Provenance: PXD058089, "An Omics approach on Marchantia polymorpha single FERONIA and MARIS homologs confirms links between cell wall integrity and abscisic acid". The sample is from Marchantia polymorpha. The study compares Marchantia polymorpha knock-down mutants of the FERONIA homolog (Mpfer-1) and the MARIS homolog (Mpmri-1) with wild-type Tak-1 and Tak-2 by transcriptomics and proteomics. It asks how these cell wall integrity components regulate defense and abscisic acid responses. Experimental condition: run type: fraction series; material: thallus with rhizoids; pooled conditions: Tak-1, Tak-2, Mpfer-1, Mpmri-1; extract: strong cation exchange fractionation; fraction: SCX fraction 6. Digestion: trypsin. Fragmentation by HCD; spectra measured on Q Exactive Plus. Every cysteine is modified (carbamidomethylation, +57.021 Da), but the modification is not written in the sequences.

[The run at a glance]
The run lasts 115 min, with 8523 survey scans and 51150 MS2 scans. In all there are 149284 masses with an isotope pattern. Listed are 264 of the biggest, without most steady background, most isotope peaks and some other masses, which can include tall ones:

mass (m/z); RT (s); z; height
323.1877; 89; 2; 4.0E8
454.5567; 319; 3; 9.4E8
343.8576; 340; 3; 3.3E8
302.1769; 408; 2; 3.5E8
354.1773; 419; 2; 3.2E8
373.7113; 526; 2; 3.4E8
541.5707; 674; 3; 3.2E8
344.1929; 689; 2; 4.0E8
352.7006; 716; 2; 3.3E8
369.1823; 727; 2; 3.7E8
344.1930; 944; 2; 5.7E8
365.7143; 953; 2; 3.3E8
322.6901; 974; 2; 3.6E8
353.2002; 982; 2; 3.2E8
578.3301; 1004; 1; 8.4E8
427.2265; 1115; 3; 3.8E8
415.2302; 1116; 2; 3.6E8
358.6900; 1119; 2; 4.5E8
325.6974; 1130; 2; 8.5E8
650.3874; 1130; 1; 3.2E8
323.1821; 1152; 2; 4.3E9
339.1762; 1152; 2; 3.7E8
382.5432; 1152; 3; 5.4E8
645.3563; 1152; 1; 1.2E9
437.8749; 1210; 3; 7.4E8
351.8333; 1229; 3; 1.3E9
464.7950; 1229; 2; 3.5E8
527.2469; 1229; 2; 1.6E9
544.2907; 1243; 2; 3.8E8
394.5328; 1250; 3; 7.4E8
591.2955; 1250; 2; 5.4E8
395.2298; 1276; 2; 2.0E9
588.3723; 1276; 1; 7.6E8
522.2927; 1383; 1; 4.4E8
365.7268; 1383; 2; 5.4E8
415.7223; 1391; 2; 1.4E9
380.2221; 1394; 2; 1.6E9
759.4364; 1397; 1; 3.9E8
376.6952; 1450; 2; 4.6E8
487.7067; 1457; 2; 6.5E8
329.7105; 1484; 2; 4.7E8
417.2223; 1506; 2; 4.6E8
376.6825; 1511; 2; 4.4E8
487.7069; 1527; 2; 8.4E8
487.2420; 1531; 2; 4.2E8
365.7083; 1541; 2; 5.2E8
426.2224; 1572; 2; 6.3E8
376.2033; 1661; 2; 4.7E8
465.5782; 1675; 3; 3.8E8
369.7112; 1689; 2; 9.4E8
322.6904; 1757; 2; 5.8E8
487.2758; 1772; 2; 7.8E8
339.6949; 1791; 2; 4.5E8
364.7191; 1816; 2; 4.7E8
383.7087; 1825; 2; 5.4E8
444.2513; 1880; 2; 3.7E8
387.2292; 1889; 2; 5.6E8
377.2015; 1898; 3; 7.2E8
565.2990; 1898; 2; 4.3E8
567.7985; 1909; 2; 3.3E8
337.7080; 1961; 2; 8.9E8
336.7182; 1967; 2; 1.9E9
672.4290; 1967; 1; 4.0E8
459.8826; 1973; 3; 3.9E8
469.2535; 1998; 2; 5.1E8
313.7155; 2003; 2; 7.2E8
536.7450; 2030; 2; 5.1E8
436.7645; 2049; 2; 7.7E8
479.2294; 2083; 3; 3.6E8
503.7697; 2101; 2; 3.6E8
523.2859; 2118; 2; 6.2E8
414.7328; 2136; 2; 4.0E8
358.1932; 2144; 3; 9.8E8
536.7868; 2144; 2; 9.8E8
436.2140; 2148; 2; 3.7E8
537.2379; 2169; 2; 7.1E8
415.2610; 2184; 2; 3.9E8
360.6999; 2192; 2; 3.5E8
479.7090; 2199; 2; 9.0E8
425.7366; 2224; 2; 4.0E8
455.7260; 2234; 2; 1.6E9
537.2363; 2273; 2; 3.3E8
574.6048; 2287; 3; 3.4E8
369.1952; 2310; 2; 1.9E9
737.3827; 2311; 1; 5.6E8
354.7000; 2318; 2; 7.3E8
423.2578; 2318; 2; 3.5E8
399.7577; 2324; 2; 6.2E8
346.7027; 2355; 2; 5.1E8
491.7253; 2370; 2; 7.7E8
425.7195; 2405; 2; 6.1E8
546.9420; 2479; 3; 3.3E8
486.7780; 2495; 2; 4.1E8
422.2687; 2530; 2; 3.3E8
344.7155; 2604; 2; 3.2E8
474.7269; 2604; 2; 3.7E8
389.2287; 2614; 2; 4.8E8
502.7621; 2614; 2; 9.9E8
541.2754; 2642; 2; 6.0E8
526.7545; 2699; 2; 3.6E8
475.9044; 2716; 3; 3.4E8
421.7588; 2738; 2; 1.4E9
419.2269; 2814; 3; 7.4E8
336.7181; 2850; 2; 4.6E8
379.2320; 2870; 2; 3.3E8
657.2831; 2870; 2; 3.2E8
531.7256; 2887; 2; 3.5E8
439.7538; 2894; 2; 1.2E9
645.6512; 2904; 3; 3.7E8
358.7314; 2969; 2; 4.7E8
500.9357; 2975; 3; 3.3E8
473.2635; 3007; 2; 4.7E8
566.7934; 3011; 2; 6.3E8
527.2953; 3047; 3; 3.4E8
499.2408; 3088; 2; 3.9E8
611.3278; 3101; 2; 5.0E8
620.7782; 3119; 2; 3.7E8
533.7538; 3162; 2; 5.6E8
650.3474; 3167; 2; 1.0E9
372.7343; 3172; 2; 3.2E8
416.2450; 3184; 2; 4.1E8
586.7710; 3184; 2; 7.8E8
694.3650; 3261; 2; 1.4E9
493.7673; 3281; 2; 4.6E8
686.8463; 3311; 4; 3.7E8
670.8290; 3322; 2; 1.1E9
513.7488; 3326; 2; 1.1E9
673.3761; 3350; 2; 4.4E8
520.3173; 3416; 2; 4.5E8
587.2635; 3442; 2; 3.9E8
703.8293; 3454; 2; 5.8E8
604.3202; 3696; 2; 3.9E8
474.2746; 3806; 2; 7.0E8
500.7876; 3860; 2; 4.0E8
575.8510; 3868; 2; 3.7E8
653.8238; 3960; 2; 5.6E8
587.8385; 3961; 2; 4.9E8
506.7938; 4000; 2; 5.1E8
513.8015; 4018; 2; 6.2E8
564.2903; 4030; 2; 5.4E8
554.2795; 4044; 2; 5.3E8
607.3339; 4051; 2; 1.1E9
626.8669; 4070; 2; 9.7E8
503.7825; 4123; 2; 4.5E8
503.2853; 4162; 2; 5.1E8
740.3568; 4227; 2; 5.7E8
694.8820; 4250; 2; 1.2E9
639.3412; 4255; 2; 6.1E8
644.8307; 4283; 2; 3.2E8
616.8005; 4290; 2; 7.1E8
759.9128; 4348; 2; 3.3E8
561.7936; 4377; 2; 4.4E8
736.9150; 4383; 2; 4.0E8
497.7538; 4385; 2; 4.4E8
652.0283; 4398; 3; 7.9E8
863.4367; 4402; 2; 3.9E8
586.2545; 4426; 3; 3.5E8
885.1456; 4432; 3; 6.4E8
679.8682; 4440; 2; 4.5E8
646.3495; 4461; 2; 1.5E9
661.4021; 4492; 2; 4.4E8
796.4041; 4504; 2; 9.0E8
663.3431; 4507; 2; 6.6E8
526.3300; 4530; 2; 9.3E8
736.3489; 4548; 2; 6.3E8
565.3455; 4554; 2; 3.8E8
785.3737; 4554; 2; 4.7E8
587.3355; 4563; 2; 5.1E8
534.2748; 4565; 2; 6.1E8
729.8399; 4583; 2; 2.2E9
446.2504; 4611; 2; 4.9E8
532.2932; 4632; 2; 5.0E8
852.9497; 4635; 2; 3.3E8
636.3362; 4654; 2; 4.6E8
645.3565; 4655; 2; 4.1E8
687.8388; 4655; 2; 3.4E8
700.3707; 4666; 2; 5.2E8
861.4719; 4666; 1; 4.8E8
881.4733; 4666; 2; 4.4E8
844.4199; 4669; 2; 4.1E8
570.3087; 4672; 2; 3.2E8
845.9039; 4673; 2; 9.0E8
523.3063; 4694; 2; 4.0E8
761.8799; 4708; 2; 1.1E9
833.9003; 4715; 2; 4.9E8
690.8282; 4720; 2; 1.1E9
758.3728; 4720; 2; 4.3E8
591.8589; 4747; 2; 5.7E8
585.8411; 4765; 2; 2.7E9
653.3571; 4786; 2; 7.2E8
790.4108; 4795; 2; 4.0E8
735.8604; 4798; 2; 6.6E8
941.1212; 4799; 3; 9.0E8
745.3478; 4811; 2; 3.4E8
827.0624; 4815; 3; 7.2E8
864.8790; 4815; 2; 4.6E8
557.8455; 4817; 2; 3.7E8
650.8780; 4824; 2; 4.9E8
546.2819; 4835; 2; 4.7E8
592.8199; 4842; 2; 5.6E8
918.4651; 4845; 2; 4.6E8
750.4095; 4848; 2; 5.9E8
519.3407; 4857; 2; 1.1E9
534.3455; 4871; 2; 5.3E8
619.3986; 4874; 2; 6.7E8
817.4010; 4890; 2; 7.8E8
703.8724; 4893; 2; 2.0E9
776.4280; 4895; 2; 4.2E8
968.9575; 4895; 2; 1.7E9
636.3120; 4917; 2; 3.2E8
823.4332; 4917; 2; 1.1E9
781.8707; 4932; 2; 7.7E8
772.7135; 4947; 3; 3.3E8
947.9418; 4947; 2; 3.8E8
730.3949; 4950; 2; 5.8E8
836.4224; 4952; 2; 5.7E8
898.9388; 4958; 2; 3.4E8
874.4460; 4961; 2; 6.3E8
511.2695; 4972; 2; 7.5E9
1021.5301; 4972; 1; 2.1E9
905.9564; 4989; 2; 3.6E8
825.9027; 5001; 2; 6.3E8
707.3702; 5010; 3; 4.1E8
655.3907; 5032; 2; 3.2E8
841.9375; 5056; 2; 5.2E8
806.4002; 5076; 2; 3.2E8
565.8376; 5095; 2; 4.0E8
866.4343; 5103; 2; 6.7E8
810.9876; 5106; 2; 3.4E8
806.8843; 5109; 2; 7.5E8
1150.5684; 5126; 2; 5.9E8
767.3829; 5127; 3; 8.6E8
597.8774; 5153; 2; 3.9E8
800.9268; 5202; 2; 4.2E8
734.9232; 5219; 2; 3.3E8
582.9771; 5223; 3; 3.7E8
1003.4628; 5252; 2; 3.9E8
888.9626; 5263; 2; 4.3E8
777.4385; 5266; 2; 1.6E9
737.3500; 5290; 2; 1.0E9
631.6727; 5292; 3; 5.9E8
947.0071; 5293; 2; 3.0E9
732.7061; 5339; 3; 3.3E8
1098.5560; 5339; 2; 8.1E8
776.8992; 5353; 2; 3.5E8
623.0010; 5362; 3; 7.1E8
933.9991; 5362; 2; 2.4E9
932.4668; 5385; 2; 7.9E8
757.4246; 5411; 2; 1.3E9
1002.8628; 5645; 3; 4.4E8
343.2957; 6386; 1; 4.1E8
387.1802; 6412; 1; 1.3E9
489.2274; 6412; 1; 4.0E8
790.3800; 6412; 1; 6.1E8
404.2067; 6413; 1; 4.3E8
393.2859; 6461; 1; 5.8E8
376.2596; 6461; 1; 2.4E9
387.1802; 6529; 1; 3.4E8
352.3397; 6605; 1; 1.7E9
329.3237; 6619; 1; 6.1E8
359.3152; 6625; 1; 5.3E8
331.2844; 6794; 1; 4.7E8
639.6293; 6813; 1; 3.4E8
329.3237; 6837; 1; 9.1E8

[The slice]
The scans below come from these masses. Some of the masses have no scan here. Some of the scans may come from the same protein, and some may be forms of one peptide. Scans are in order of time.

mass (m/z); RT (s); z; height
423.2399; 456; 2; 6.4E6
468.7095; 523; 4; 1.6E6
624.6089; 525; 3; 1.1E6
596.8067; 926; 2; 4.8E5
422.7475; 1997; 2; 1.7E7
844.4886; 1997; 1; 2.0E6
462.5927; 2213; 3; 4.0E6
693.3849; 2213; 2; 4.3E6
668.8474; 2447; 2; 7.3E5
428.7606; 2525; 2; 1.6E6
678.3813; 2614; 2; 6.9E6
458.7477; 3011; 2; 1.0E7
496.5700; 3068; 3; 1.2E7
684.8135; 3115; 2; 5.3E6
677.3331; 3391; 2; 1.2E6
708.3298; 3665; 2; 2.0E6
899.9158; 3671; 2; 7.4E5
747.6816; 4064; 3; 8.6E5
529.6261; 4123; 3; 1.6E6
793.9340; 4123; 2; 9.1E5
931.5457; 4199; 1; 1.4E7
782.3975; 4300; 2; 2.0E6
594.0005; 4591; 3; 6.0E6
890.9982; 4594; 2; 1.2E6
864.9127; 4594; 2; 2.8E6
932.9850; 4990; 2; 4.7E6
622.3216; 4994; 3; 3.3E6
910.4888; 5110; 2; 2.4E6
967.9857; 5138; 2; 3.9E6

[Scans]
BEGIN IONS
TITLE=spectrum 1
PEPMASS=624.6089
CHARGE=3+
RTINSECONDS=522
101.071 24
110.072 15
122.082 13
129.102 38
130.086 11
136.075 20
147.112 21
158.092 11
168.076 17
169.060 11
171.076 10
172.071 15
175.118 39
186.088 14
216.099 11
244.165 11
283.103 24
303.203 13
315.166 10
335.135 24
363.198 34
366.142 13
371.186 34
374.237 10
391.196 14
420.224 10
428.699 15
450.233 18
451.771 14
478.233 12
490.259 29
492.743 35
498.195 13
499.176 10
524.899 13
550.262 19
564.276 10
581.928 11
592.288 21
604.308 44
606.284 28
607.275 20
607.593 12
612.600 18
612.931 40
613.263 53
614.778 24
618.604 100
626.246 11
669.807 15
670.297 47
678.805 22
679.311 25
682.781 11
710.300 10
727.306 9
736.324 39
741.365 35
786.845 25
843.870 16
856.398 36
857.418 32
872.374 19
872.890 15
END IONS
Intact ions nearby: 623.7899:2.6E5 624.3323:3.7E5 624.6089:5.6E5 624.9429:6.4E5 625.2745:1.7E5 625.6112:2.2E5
Peak annotations: y1 (175.12), y3 (391.20), y4 (490.26), y5 (604.31), y6 (741.37), y6++ (371.19), y7 (856.40), y7++ (428.70), y8++ (492.74), y9++ (550.26), y10++ (614.78), y11++ (678.81), y12++ (736.32), y13++ (786.85), y13+++ (524.90), y14++ (843.87), y15++ (872.37), b2 (186.09), y11-H2O++ (669.81), y11-NH3++ (670.30), y12-H2O++ (727.31), b2-H2O (168.08), b2-NH3 (169.06), b3-NH3 (283.10), b5-H2O (498.20), b5-NH3 (499.18), b6-H2O (626.25), b12-H2O++ (682.78), a1 (101.07), a2 (158.09), precursor-H2O+++ (618.60), internal GN (172.07), internal NT (216.10), imm H (110.07), y11++ isotope (679.31)
Proposed peptides:
1. QGNTDQEDKDHNVSER [99%]

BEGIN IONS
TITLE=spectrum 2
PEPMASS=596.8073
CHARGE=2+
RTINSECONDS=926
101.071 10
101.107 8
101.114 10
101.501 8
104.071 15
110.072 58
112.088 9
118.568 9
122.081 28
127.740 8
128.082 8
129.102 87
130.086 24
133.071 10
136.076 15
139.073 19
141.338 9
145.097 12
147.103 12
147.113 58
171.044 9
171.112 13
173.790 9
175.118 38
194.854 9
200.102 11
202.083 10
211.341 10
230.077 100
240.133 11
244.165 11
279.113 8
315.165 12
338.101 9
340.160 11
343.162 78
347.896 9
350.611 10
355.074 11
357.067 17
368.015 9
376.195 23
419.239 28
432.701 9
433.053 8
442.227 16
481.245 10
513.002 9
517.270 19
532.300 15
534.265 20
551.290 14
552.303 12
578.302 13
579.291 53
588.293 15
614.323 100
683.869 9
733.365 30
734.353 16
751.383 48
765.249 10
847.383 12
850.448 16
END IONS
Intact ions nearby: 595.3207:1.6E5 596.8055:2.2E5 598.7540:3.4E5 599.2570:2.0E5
Peak annotations: y1 (147.11), y4 (517.27), y5 (614.32), y6 (751.38), y6++ (376.20), y7 (850.45), b2 (230.08), b3 (343.16), b4 (442.23), b5 (579.29), y1-H2O (129.10), y1-NH3 (130.09), y6-NH3 (734.35), a2 (202.08), a3 (315.17), a5 (551.29), precursor-NH3++ (588.29), internal PNQ (340.16), imm Q (101.07), imm K (101.11), imm H (110.07)
Proposed peptides:
1. DNLVHPNQQK [99%]

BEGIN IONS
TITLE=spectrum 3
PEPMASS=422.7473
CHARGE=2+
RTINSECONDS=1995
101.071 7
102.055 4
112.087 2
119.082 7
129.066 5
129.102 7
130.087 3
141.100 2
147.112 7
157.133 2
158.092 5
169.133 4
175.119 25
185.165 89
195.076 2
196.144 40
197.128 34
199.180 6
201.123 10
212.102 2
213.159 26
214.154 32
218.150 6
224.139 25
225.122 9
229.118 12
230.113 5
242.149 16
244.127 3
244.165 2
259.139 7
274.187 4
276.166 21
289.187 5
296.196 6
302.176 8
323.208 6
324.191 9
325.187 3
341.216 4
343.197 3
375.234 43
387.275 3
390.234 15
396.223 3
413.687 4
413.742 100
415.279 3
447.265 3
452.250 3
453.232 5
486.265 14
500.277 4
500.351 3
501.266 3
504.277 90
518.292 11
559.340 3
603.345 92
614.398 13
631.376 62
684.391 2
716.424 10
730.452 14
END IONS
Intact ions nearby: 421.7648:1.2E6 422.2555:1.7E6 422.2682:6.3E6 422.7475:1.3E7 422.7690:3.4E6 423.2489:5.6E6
Peak annotations: y1 (175.12), y2 (276.17), y3 (375.23), y4 (504.28), y5 (603.35), y5++ (302.18), y6 (716.42), b2 (242.15), b3 (341.22), y1-NH3 (158.09), y2-NH3 (259.14), y4-H2O (486.27), y4-NH3++ (244.13), b2-H2O (224.14), b2-NH3 (225.12), b3-H2O (323.21), b3-NH3 (324.19), b4-H2O (452.25), b4-NH3 (453.23), a1 (101.07), a2 (214.15), precursor-H2O++ (413.74), internal VT (201.12), internal VE (229.12), imm E (102.06), imm R-NH3 (112.09)
Proposed peptides:
1. QLVEVTR [99%]
Apparently also in the isolation window: LVLQTAAK, 2+, precursor 422.27. Ions: y1 (147.11), b2 (213.16), y2 (218.15), y3 (289.19), y4 (390.23), y5 (518.29), y6 (631.38)

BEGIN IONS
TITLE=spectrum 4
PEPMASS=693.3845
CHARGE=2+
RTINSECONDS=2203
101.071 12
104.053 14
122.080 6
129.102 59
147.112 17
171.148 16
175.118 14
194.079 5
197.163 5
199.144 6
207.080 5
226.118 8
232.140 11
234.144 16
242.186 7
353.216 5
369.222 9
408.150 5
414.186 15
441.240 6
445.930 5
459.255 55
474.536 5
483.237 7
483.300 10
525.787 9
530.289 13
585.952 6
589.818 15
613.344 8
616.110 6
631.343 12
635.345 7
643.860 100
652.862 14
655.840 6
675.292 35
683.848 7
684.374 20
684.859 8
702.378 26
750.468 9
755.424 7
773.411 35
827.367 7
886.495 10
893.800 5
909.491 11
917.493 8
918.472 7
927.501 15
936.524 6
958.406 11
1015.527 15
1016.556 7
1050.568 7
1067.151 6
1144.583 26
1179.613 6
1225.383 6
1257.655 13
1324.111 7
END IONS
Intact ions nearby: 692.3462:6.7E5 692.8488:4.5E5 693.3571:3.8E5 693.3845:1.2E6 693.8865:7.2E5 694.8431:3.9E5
Peak annotations: y1 (147.11), y2 (234.14), y4 (459.26), y5 (530.29), y6 (631.34), y7 (702.38), y8 (773.41), y9 (886.50), y10 (1015.53), y11 (1144.58), y12 (1257.66), b2 (242.19), b5 (613.34), b7 (755.42), b9 (927.50), y1-H2O (129.10), y4-H2O (441.24), b3-H2O (353.22), b4-NH3 (483.24), b9-H2O (909.49), precursor-H2O++ (684.37), precursor-NH3++ (684.86), imm Q (101.07)
Proposed peptides:
1. KLEELAATAPQSK [99%]

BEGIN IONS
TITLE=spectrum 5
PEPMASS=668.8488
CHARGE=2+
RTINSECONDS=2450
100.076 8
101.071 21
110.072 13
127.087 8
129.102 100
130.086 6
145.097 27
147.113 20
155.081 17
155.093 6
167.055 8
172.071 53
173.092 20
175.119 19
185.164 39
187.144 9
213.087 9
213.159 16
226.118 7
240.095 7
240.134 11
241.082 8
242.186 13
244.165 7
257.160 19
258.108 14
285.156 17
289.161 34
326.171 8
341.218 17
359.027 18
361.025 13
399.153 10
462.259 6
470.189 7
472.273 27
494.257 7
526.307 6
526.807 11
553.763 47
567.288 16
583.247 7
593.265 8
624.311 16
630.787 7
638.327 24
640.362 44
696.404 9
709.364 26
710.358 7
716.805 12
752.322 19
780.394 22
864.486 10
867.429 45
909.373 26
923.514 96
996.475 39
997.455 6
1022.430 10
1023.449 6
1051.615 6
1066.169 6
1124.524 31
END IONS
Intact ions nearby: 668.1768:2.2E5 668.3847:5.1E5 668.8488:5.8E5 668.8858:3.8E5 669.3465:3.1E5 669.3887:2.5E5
Peak annotations: y1 (175.12), y4 (567.29), y5 (638.33), y6 (709.36), y7 (780.39), y8 (867.43), y9 (996.48), y10 (1124.52), b2 (213.16), b3 (341.22), y10-H2O++ (553.76), a2 (185.16), imm Q (101.07)
Proposed peptides:
1. LVQESAAAQYTR [99%]
Apparently also in the isolation window: GNIKPSVPAPVEK, 2+, precursor 668.39. Ions: y1 (147.11), b2 (172.07), b3 (285.16), y4 (472.27), y6 (640.36), b7 (696.40), y9 (923.51), y10 (1051.62)

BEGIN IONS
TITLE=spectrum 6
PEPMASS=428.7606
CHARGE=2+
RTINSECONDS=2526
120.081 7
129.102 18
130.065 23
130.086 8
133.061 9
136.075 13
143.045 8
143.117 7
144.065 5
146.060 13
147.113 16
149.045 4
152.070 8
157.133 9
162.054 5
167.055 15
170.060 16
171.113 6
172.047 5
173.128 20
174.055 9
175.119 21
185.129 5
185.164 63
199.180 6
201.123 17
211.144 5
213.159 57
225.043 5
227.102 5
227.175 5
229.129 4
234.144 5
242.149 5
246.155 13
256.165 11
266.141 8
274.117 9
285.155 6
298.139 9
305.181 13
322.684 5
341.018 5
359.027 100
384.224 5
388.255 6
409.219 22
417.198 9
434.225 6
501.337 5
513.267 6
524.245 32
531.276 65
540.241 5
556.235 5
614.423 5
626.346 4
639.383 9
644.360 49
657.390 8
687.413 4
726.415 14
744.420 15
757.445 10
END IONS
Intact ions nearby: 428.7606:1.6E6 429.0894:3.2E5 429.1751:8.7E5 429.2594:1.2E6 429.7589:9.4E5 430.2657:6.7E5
Peak annotations: y1 (147.11), y2 (234.14), y3 (305.18), y4 (434.23), y5 (531.28), y5++ (266.14), y6 (644.36), y6++ (322.68), y7 (757.45), b2 (213.16), y1-H2O (129.10), y1-NH3 (130.09), y4-NH3 (417.20), y5-H2O (513.27), y6-H2O (626.35), a2 (185.16), internal PEA (298.14)
Proposed peptides:
1. VLLPEASK [99%]

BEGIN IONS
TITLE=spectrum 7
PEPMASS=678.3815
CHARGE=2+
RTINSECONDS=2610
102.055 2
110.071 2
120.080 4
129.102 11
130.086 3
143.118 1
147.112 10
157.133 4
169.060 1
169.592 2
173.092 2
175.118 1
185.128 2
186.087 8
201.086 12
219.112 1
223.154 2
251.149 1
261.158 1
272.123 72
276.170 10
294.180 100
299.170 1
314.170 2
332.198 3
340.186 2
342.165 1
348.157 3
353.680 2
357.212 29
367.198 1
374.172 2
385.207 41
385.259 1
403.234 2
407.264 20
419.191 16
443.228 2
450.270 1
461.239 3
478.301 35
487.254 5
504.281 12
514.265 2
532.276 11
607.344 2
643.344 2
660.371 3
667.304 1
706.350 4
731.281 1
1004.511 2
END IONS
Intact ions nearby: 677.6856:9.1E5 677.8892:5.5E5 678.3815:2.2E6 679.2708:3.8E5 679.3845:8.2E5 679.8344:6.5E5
Peak annotations: none made
Proposed peptides: no reliable match

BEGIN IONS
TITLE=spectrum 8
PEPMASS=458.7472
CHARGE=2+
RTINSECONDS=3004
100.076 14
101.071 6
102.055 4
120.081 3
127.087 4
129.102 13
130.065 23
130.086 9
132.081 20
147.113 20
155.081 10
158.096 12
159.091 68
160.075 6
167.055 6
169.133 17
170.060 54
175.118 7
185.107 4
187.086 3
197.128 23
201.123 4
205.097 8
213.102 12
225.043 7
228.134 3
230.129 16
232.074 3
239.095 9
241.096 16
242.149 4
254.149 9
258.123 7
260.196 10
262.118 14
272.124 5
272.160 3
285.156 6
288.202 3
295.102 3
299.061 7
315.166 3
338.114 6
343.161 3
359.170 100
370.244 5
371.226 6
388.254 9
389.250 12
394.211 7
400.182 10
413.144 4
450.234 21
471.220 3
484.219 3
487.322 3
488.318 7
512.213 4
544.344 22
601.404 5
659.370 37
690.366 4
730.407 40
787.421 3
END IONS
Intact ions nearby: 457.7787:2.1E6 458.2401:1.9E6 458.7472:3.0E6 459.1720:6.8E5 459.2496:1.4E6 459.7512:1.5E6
Peak annotations: y1 (147.11), y2 (260.20), y3 (388.25), y4 (487.32), y5 (544.34), y6 (659.37), y7 (730.41), b2 (258.12), y1-H2O (129.10), y1-NH3 (130.09), y3-H2O (370.24), y3-NH3 (371.23), a2 (230.13), precursor-NH3++ (450.23), internal DGV (272.12), internal GVQ (285.16), internal ADGV (343.16), internal DGVQ (400.18), imm Q (101.07), imm W (159.09)
Proposed peptides:
1. WADGVQIK [99%]

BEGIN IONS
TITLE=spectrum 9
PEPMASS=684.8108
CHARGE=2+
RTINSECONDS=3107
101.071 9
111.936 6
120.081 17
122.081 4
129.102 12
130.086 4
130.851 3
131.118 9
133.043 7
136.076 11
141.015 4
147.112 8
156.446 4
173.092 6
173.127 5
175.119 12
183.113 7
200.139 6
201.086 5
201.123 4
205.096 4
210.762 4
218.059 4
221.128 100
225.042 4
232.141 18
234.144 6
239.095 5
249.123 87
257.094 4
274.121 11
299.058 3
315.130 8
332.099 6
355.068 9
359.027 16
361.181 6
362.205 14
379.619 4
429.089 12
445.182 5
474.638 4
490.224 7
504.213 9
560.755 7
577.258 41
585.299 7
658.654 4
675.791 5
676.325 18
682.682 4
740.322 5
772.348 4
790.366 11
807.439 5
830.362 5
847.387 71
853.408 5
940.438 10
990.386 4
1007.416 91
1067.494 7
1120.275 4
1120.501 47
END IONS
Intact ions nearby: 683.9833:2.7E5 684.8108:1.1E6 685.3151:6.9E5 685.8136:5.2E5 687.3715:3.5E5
Peak annotations: y1 (175.12), y2 (232.14), y3 (361.18), y4 (490.22), y5 (577.26), y6 (676.33), y7 (790.37), y8 (847.39), y9 (1007.42), y9++ (504.21), y10 (1120.50), y10++ (560.76), b2 (249.12), b3 (362.21), y7-H2O (772.35), y8-NH3 (830.36), y9-NH3 (990.39), a2 (221.13), internal CG (218.06), internal LC (274.12), internal CGN (332.10), internal LCGN (445.18), imm F (120.08), imm C(cam) (133.04)
Proposed peptides:
1. TFLCGNVSEEGR [90%]

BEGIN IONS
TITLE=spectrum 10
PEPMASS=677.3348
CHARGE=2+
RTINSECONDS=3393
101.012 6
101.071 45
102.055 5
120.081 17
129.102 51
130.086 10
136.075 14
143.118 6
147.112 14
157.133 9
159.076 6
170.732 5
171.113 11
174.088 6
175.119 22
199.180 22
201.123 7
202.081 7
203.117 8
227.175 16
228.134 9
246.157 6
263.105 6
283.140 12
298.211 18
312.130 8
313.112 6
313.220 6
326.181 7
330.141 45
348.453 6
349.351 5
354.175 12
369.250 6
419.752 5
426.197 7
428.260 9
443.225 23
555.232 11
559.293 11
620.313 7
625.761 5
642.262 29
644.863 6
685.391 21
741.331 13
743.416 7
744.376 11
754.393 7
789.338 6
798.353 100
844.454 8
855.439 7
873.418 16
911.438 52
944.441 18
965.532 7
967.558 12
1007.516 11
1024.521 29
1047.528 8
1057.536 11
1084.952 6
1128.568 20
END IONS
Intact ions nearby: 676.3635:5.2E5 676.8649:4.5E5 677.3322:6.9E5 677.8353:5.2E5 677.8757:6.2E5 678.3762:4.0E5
Peak annotations: y1 (175.12), y4 (555.23), y5 (642.26), y6 (741.33), y7 (798.35), y8 (911.44), y9 (1024.52), y11++ (620.31), b2 (202.08), b3 (330.14), b4 (443.23), b3-H2O (312.13), b3-NH3 (313.11), b4-NH3 (426.20), a2 (174.09), internal IG-CO (143.12), internal IG (171.11), imm Q (101.07), imm Y (136.08)
Proposed peptides:
1. NSQLIGVSGYCR [99%]
Apparently also in the isolation window: LIALAENAGANAAR, 2+, precursor 677.87. Ions: b2 (227.18), y2 (246.16), b3 (298.21), y6 (559.29), y8 (744.38), y9 (873.42), y11 (1057.54), y12 (1128.57)

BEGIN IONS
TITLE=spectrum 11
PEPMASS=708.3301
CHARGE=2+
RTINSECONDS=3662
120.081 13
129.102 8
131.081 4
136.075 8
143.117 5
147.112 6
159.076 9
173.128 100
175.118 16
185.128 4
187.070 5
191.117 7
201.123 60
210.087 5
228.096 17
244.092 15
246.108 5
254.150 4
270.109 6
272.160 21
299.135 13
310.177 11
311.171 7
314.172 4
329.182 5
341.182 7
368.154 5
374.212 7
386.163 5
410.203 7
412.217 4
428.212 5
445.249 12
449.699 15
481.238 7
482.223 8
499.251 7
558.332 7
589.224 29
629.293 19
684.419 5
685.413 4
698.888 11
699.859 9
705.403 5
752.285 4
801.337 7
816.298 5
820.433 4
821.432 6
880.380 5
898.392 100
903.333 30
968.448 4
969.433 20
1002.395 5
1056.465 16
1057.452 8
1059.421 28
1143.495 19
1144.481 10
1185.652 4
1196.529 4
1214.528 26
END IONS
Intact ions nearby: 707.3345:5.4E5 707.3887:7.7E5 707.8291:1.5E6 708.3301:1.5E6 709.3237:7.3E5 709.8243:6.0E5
Peak annotations: none made
Proposed peptides: no confident match

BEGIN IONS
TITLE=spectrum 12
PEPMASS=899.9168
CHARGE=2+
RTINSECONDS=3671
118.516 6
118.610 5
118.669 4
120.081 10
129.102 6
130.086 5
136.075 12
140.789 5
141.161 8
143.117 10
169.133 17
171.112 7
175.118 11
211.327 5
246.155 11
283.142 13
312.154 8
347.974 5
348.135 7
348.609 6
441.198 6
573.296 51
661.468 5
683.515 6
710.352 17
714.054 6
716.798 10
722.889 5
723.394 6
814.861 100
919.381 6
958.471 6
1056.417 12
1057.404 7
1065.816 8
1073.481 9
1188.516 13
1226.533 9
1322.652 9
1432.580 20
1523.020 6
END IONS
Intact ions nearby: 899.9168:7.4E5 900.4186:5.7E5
Peak annotations: y1 (175.12), y2 (246.16), y5 (573.30), y6 (710.35), y8 (958.47), y9 (1073.48), y10 (1188.52), y12 (1432.58), y12++ (716.80), y14++ (814.86), b2 (171.11), b11 (1226.53), a2 (143.12), internal PVD (312.15), internal PVDE (441.20), imm F (120.08)
Proposed peptides:
1. GLPVDEDDTFHPTEAR [99%]

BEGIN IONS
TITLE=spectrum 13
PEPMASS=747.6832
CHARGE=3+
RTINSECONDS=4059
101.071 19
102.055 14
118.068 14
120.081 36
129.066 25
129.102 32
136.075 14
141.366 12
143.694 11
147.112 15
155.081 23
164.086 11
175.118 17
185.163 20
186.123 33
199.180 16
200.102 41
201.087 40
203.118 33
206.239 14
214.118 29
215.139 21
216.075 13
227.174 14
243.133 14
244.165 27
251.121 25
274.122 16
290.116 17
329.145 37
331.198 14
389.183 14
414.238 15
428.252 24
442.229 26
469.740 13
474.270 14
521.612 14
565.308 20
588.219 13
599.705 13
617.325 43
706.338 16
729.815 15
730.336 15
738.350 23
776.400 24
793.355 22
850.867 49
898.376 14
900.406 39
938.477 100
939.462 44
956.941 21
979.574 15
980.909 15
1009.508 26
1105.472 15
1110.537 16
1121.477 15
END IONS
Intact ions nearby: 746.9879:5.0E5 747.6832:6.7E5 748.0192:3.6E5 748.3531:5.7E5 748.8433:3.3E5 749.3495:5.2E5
Peak annotations: y1 (147.11), y2 (244.17), y3 (331.20), y4 (428.25), y5 (565.31), y8 (938.48), y8++ (469.74), y9 (1009.51), y15++ (793.36), y16++ (850.87), y17++ (900.41), y18++ (956.94), b2 (129.07), b3 (200.10), b4 (329.15), b5 (442.23), y1-H2O (129.10), a2 (101.07), internal AE (201.09), internal EL-CO (215.14), internal EL (243.13), imm E (102.06), imm F (120.08)
Proposed peptides:
1. GAAELVDSDASDTAPFEHPSPK [99%]

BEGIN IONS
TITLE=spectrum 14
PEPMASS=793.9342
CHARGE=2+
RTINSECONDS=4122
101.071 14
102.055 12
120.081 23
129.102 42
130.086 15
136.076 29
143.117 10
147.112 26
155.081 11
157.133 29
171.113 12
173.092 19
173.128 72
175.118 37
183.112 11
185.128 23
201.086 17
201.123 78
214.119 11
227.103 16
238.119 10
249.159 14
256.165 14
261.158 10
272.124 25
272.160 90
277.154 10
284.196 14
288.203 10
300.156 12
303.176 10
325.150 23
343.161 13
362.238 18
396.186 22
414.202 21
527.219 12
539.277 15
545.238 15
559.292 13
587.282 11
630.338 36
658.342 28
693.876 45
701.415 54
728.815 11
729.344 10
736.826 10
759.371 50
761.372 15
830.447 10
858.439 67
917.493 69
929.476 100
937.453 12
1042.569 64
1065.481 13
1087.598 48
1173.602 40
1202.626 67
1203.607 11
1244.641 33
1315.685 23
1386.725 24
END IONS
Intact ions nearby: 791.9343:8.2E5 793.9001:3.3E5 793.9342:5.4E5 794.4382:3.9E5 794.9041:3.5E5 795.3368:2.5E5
Peak annotations: y1 (147.11), y3 (362.24), y6 (701.42), y8 (917.49), y10 (1087.60), y11 (1202.63), y13++ (693.88), b2 (201.12), b3 (272.16), y1-H2O (129.10), y1-NH3 (130.09), b2-H2O (183.11), b6-H2O (539.28), a2 (173.13), internal ALD (300.16), imm E (102.06)
Proposed peptides:
1. SIALDGLSEPEISKK [99%]
Apparently also in the isolation window: EAAAAMLAVEAQQQR, 2+, precursor 793.90. Ions: y1 (175.12), b2 (201.09), b3 (272.12), y2 (303.18), b4 (343.16), b6 (545.24), y4 (559.29), y6 (759.37), y7 (858.44), y8 (929.48), y10 (1173.60), y11 (1244.64)

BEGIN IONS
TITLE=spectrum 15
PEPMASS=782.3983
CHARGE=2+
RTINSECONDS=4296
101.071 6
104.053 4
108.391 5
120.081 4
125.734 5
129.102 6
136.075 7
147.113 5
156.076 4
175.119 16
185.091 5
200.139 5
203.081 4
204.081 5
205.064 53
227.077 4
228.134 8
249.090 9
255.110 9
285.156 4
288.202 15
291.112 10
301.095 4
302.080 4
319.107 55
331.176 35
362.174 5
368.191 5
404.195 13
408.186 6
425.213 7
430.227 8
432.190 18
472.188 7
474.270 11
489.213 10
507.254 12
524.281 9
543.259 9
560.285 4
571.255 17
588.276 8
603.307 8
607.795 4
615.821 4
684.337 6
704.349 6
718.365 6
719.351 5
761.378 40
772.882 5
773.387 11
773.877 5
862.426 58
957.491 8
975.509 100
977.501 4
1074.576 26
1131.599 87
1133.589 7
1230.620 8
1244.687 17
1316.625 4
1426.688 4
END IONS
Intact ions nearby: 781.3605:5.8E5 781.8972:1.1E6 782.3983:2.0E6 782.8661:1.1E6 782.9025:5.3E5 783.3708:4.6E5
Peak annotations: y1 (175.12), y2 (288.20), y4 (474.27), y5 (603.31), y7 (761.38), y8 (862.43), y9 (975.51), y10 (1074.58), y11 (1131.60), y12 (1244.69), b2 (205.06), b3 (319.11), b4 (432.19), b5 (489.21), b6 (588.28), y9-H2O (957.49), b3-CH4SO (255.11), b3-H2O (301.10), b3-NH3 (302.08), b4-CH4SO (368.19), b5-CH4SO (425.21), b5-NH3 (472.19), b6-CH4SO (524.28), b6-NH3 (571.26), b7-NH3 (684.34), a3 (291.11), a4 (404.20), a6 (560.29), precursor-H2O++ (772.88), precursor-NH3++ (773.39), internal NL-CO (200.14), internal NL (228.13), internal GNL (285.16), imm M (104.05)
Proposed peptides:
1. M[+15.9949]GNLGVLTGTEGEIR isolated at M+1 [99%]

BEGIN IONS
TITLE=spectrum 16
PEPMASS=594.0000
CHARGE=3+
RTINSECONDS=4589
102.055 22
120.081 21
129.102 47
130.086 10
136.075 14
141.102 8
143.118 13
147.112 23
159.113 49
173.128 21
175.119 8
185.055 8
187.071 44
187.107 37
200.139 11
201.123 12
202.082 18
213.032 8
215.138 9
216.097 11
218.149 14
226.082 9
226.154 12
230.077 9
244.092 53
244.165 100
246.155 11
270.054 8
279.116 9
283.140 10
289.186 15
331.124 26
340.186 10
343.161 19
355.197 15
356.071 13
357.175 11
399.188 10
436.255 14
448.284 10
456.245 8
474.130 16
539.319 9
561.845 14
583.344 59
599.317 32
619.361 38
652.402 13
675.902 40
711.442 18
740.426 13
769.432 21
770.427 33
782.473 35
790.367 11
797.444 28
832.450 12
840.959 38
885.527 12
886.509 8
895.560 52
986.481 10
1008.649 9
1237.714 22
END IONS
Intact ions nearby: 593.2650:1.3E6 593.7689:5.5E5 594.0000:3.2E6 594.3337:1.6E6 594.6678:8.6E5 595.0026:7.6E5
Peak annotations: y1 (147.11), y2 (244.17), y5 (583.34), y6 (711.44), y7 (782.47), y8 (895.56), y8++ (448.28), y9 (1008.65), y10++ (561.85), y11 (1237.71), y11++ (619.36), y12++ (675.90), y13++ (740.43), y14++ (797.44), y15++ (840.96), b2 (187.11), y1-H2O (129.10), y1-NH3 (130.09), y2-H2O (226.15), y3-H2O (355.20), y15-NH3++ (832.45), b3-H2O (283.14), a2 (159.11), internal AK (200.14), internal SN (202.08), internal NE-CO (216.10), internal NE-H2O (226.08), internal DN (230.08), internal NE (244.09), internal SNE (331.12), internal PIE (340.19), internal IDN (343.16), internal NEI (357.18), internal IDNI (456.25), imm E (102.06)
Proposed peptides:
1. VSNEIDNILAKPIEPK [99%]

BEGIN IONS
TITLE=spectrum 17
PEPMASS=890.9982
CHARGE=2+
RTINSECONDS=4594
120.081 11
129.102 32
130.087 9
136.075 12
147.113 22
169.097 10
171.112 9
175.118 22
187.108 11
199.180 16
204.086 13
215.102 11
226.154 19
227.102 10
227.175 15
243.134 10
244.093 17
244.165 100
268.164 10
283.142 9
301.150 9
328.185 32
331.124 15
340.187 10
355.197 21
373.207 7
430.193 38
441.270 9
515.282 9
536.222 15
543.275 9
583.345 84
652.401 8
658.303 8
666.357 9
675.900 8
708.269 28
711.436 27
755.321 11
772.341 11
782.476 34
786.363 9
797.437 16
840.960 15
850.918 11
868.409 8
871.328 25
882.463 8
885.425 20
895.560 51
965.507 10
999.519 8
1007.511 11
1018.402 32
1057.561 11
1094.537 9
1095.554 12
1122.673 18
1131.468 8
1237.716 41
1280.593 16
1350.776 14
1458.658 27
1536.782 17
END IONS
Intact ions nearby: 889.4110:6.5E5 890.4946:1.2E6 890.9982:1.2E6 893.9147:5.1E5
Peak annotations: y1 (147.11), y2 (244.17), y3 (373.21), y5 (583.35), y6 (711.44), y7 (782.48), y8 (895.56), y10 (1122.67), y11 (1237.72), y12++ (675.90), y14++ (797.44), y15++ (840.96), b2 (187.11), b3 (301.15), b4 (430.19), b5 (543.28), b6 (658.30), b7 (772.34), b8 (885.43), y1-H2O (129.10), y1-NH3 (130.09), y2-H2O (226.15), y3-H2O (355.20), b2-H2O (169.10), b3-H2O (283.14), b7-NH3 (755.32), b8-NH3 (868.41), a5 (515.28), internal IL-CO (199.18), internal EP (227.10), internal IL (227.18), internal EI (243.13), internal NE (244.09), internal SNE (331.12), internal PIE (340.19)
Proposed peptides:
1. VSNEIDNILAKPIEPK isolated at M+1 [99%]

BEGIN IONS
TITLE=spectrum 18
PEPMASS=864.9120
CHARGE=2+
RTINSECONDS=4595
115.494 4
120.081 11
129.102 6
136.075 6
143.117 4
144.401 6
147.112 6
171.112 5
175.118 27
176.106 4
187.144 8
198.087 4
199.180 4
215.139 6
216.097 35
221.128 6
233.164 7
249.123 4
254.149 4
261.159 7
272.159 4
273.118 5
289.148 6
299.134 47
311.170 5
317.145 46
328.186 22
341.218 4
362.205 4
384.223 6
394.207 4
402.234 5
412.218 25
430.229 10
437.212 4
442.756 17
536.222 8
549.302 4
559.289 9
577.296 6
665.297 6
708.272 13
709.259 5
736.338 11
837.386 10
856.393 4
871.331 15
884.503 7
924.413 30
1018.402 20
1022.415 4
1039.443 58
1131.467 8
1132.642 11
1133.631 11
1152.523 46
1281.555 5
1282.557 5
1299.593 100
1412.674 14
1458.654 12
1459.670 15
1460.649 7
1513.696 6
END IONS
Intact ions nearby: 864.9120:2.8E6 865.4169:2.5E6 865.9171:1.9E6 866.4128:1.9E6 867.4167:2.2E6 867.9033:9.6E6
Peak annotations: y1 (175.12), y3 (437.21), y5 (665.30), y6 (736.34), y7 (837.39), y8 (924.41), y9 (1039.44), y10 (1152.52), y11 (1299.59), y12 (1412.67), b2 (216.10), b3 (317.15), b4 (430.23), b5 (577.30), y2-NH3 (273.12), y9-NH3 (1022.42), y11-NH3 (1282.56), b2-H2O (198.09), b3-H2O (299.13), b4-H2O (412.22), b5-H2O (559.29), a3 (289.15), a4 (402.23), a5 (549.30), precursor-NH3++ (856.39), internal TI-CO (187.14), internal TI (215.14), internal IF-CO (233.16), internal IF (261.16), internal TIF (362.21), imm F (120.08)
Proposed peptides:
1. TNTIFIDSTANNFDR [99%]

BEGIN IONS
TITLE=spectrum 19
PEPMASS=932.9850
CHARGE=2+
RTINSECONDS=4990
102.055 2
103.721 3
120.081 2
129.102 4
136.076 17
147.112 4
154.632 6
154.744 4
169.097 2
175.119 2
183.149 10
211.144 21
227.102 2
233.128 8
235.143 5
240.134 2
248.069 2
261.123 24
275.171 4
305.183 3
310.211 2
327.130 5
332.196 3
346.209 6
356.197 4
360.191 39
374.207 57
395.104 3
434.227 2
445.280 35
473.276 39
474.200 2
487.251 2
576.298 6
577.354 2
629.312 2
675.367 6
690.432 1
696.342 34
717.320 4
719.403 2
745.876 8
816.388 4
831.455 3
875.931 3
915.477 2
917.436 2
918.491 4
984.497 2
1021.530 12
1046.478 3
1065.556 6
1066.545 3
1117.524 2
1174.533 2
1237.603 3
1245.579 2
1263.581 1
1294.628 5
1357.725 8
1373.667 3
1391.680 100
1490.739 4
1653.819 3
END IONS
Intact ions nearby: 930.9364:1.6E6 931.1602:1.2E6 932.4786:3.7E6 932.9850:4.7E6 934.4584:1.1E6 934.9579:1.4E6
Peak annotations: y1 (147.11), y3 (275.17), y4 (346.21), y6 (576.30), y7 (675.37), y9 (831.46), y10 (918.49), y11 (1065.56), y13 (1237.60), y14 (1294.63), y15 (1391.68), y15++ (696.34), y16 (1490.74), y16++ (745.88), y17 (1653.82), y18++ (875.93), b2 (211.14), b3 (374.21), b4 (473.28), y1-H2O (129.10), y15-H2O (1373.67), b3-H2O (356.20), a2 (183.15), a4 (445.28), internal PY-CO (233.13), internal PY (261.12), internal PGGD (327.13), internal PYV (360.19), internal PGGDF (474.20), imm E (102.06), imm F (120.08), imm Y (136.08)
Proposed peptides:
1. LPYVPGGDFSGVVTEAGAK isolated at M+1 [90%]

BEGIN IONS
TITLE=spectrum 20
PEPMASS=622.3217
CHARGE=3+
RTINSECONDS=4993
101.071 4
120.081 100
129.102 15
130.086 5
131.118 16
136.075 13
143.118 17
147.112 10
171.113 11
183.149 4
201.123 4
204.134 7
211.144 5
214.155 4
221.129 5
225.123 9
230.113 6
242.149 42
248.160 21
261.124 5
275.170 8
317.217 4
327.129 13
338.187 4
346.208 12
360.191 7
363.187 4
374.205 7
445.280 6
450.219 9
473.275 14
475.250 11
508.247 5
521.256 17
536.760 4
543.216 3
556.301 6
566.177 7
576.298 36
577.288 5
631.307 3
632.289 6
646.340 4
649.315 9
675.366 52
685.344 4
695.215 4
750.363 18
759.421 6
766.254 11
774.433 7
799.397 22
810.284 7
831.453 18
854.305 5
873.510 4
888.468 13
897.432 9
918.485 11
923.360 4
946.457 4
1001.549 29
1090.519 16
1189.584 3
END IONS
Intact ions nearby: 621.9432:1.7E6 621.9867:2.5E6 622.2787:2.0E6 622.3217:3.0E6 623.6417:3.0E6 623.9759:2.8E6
Peak annotations: y1 (147.11), y3 (275.17), y4 (346.21), y5 (475.25), y6 (576.30), y7 (675.37), y7++ (338.19), y8 (774.43), y9 (831.45), y10 (918.49), b2 (211.14), b3 (374.21), b4 (473.28), b8 (799.40), b9 (946.46), b11 (1090.52), b12 (1189.58), y1-H2O (129.10), y1-NH3 (130.09), y2-NH3 (201.12), a2 (183.15), a4 (445.28), internal PY (261.12), internal PGGD (327.13), internal PYV (360.19), imm F (120.08), imm Y (136.08)
Proposed peptides:
1. LPYVPGGDFSGVVTEAGAK isolated at M+1 [99%]

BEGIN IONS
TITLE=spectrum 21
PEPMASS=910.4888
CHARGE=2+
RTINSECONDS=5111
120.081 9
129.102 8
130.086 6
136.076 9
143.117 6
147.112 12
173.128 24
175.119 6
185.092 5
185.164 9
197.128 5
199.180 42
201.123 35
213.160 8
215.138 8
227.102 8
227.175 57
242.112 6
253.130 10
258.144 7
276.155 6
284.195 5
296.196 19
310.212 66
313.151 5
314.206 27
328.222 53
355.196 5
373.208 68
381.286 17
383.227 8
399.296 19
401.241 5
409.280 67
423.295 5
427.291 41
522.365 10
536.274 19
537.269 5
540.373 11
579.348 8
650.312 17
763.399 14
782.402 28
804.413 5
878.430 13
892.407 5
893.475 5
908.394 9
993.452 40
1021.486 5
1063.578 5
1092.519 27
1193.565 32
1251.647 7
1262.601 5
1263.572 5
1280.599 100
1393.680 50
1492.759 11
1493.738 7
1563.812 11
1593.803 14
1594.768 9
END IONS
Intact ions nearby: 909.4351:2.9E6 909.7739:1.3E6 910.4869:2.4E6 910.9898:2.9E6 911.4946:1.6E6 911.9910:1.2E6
Peak annotations: y1 (147.11), y2 (276.16), y3 (373.21), y4 (536.27), y5 (650.31), y6 (763.40), y7 (878.43), y8 (993.45), y9 (1092.52), y10 (1193.57), y11 (1280.60), y12 (1393.68), y13 (1492.76), y14 (1593.80), b2 (227.18), b3 (328.22), b4 (427.29), b5 (540.37), y1-H2O (129.10), y1-NH3 (130.09), y2-H2O (258.14), y3-H2O (355.20), y11-NH3 (1263.57), b3-H2O (310.21), b4-H2O (409.28), b5-H2O (522.37), a2 (199.18), a4 (399.30), internal TV-CO (173.13), internal VI-CO (185.16), internal LT-H2O (197.13), internal TV (201.12), internal VI (213.16), internal LT (215.14), internal PE (227.10), internal LTV-H2O (296.20), internal LTV (314.21), internal TVIS (401.24), imm Y (136.08)
Proposed peptides:
1. ILTVISTVDDLNYPEK [99%]

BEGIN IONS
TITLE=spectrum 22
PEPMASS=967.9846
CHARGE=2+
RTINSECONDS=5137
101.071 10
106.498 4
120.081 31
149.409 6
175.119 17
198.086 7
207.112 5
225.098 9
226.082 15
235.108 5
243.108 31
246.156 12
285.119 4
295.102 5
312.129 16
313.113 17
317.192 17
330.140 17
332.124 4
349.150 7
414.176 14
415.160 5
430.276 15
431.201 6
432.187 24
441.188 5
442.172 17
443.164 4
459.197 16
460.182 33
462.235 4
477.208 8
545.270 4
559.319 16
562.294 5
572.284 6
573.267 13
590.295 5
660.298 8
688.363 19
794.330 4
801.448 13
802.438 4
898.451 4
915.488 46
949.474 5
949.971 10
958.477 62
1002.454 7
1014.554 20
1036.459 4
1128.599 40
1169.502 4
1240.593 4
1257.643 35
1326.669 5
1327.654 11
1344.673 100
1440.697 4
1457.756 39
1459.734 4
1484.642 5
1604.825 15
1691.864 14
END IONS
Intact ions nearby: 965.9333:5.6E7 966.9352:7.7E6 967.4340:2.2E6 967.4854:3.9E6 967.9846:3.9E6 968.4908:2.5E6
Peak annotations: none made
Proposed peptides: no peptide assigned

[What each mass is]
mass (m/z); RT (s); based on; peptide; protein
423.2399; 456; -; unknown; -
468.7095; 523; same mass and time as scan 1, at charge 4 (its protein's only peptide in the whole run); QGNTDQEDKDHNVSER; Histone deacetylation protein Rxt3 (A0A176W2R6) (rests on one peptide)
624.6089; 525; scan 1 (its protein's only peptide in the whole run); QGNTDQEDKDHNVSER; Histone deacetylation protein Rxt3 (A0A176W2R6) (rests on one peptide)
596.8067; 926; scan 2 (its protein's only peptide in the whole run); DNLVHPNQQK; CYTH domain-containing protein (A0A176WUE6) (rests on one peptide)
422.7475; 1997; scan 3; QLVEVTR; Methionine aminopeptidase (A0AAF6BS89)
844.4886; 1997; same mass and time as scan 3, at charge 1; QLVEVTR; Methionine aminopeptidase (A0AAF6BS89)
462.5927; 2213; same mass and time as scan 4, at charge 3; KLEELAATAPQSK; a variant or close relative of Ribosomal protein/NADH dehydrogenase domain-containing protein (A0A176W6M3)
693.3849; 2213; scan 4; KLEELAATAPQSK; a variant or close relative of Ribosomal protein/NADH dehydrogenase domain-containing protein (A0A176W6M3)
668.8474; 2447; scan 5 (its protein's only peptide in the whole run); LVQESAAAQYTR; RAB6-interacting golgin (A0A176VN67) (rests on one peptide)
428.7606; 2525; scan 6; VLLPEASK; CRAL-TRIO domain-containing protein (A0A2R6X871)
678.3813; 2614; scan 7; unknown; -
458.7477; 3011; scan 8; WADGVQIK; MOB kinase activator-like 1A (A0A176VZN3)
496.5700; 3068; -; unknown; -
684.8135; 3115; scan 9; TFLCGNVSEEGR; Methionine aminopeptidase (A0AAF6BS89)
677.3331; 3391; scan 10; NSQLIGVSGYCR; CRAL-TRIO domain-containing protein (A0A2R6X871)
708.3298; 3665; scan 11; unknown; -
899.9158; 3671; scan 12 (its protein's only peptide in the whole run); GLPVDEDDTFHPTEAR; BAR domain-containing protein (A0A176W0Q8) (rests on one peptide)
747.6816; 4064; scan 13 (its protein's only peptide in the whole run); GAAELVDSDASDTAPFEHPSPK; SPX domain-containing protein (A0A176W469) (rests on one peptide)
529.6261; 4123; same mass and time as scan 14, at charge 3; SIALDGLSEPEISKK; Ribosomal protein/NADH dehydrogenase domain-containing protein (A0A176W6M3)
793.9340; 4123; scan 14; SIALDGLSEPEISKK; Ribosomal protein/NADH dehydrogenase domain-containing protein (A0A176W6M3)
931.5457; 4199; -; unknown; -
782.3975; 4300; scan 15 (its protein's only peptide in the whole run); M[+15.9949]GNLGVLTGTEGEIR isolated at M+1; Peroxidase (A0AAF6BHI2) (rests on one peptide)
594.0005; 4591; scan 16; VSNEIDNILAKPIEPK; CRAL-TRIO domain-containing protein (A0A2R6X871)
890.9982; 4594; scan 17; VSNEIDNILAKPIEPK isolated at M+1; CRAL-TRIO domain-containing protein (A0A2R6X871)
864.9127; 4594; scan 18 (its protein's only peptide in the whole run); TNTIFIDSTANNFDR; a variant or close relative of Peroxidase (A0AAF6BHI2) (rests on one peptide)
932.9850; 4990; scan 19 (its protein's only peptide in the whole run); LPYVPGGDFSGVVTEAGAK isolated at M+1; Enoyl reductase (ER) domain-containing protein (A0A176VK85) (rests on one peptide)
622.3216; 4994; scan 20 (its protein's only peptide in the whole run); LPYVPGGDFSGVVTEAGAK isolated at M+1; Enoyl reductase (ER) domain-containing protein (A0A176VK85) (rests on one peptide)
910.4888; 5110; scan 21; ILTVISTVDDLNYPEK; CRAL-TRIO domain-containing protein (A0A2R6X871)
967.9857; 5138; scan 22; unknown; -

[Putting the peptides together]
- Scans 3 and 9: 2 peptides of Methionine aminopeptidase (Mp_6g15210, A0AAF6BS89). These scans cover residues 230-248 of its 367 residues.
- Scans 4 and 14: 2 peptides of Ribosomal protein/NADH dehydrogenase domain-containing protein (AXG93_2167s1050, A0A176W6M3) or of its close relatives.
- Scans 6, 10, 16, 17 and 21: 4 peptides of CRAL-TRIO domain-containing protein (MARPO_0030s0043, A0A2R6X871). These scans cover residues 82-97, 105-116, 153-160 and 188-203 of its 382 residues.
- Scans 15 and 18: 2 peptides of Peroxidase (Mp_5g12110, A0AAF6BHI2) or of its close relatives.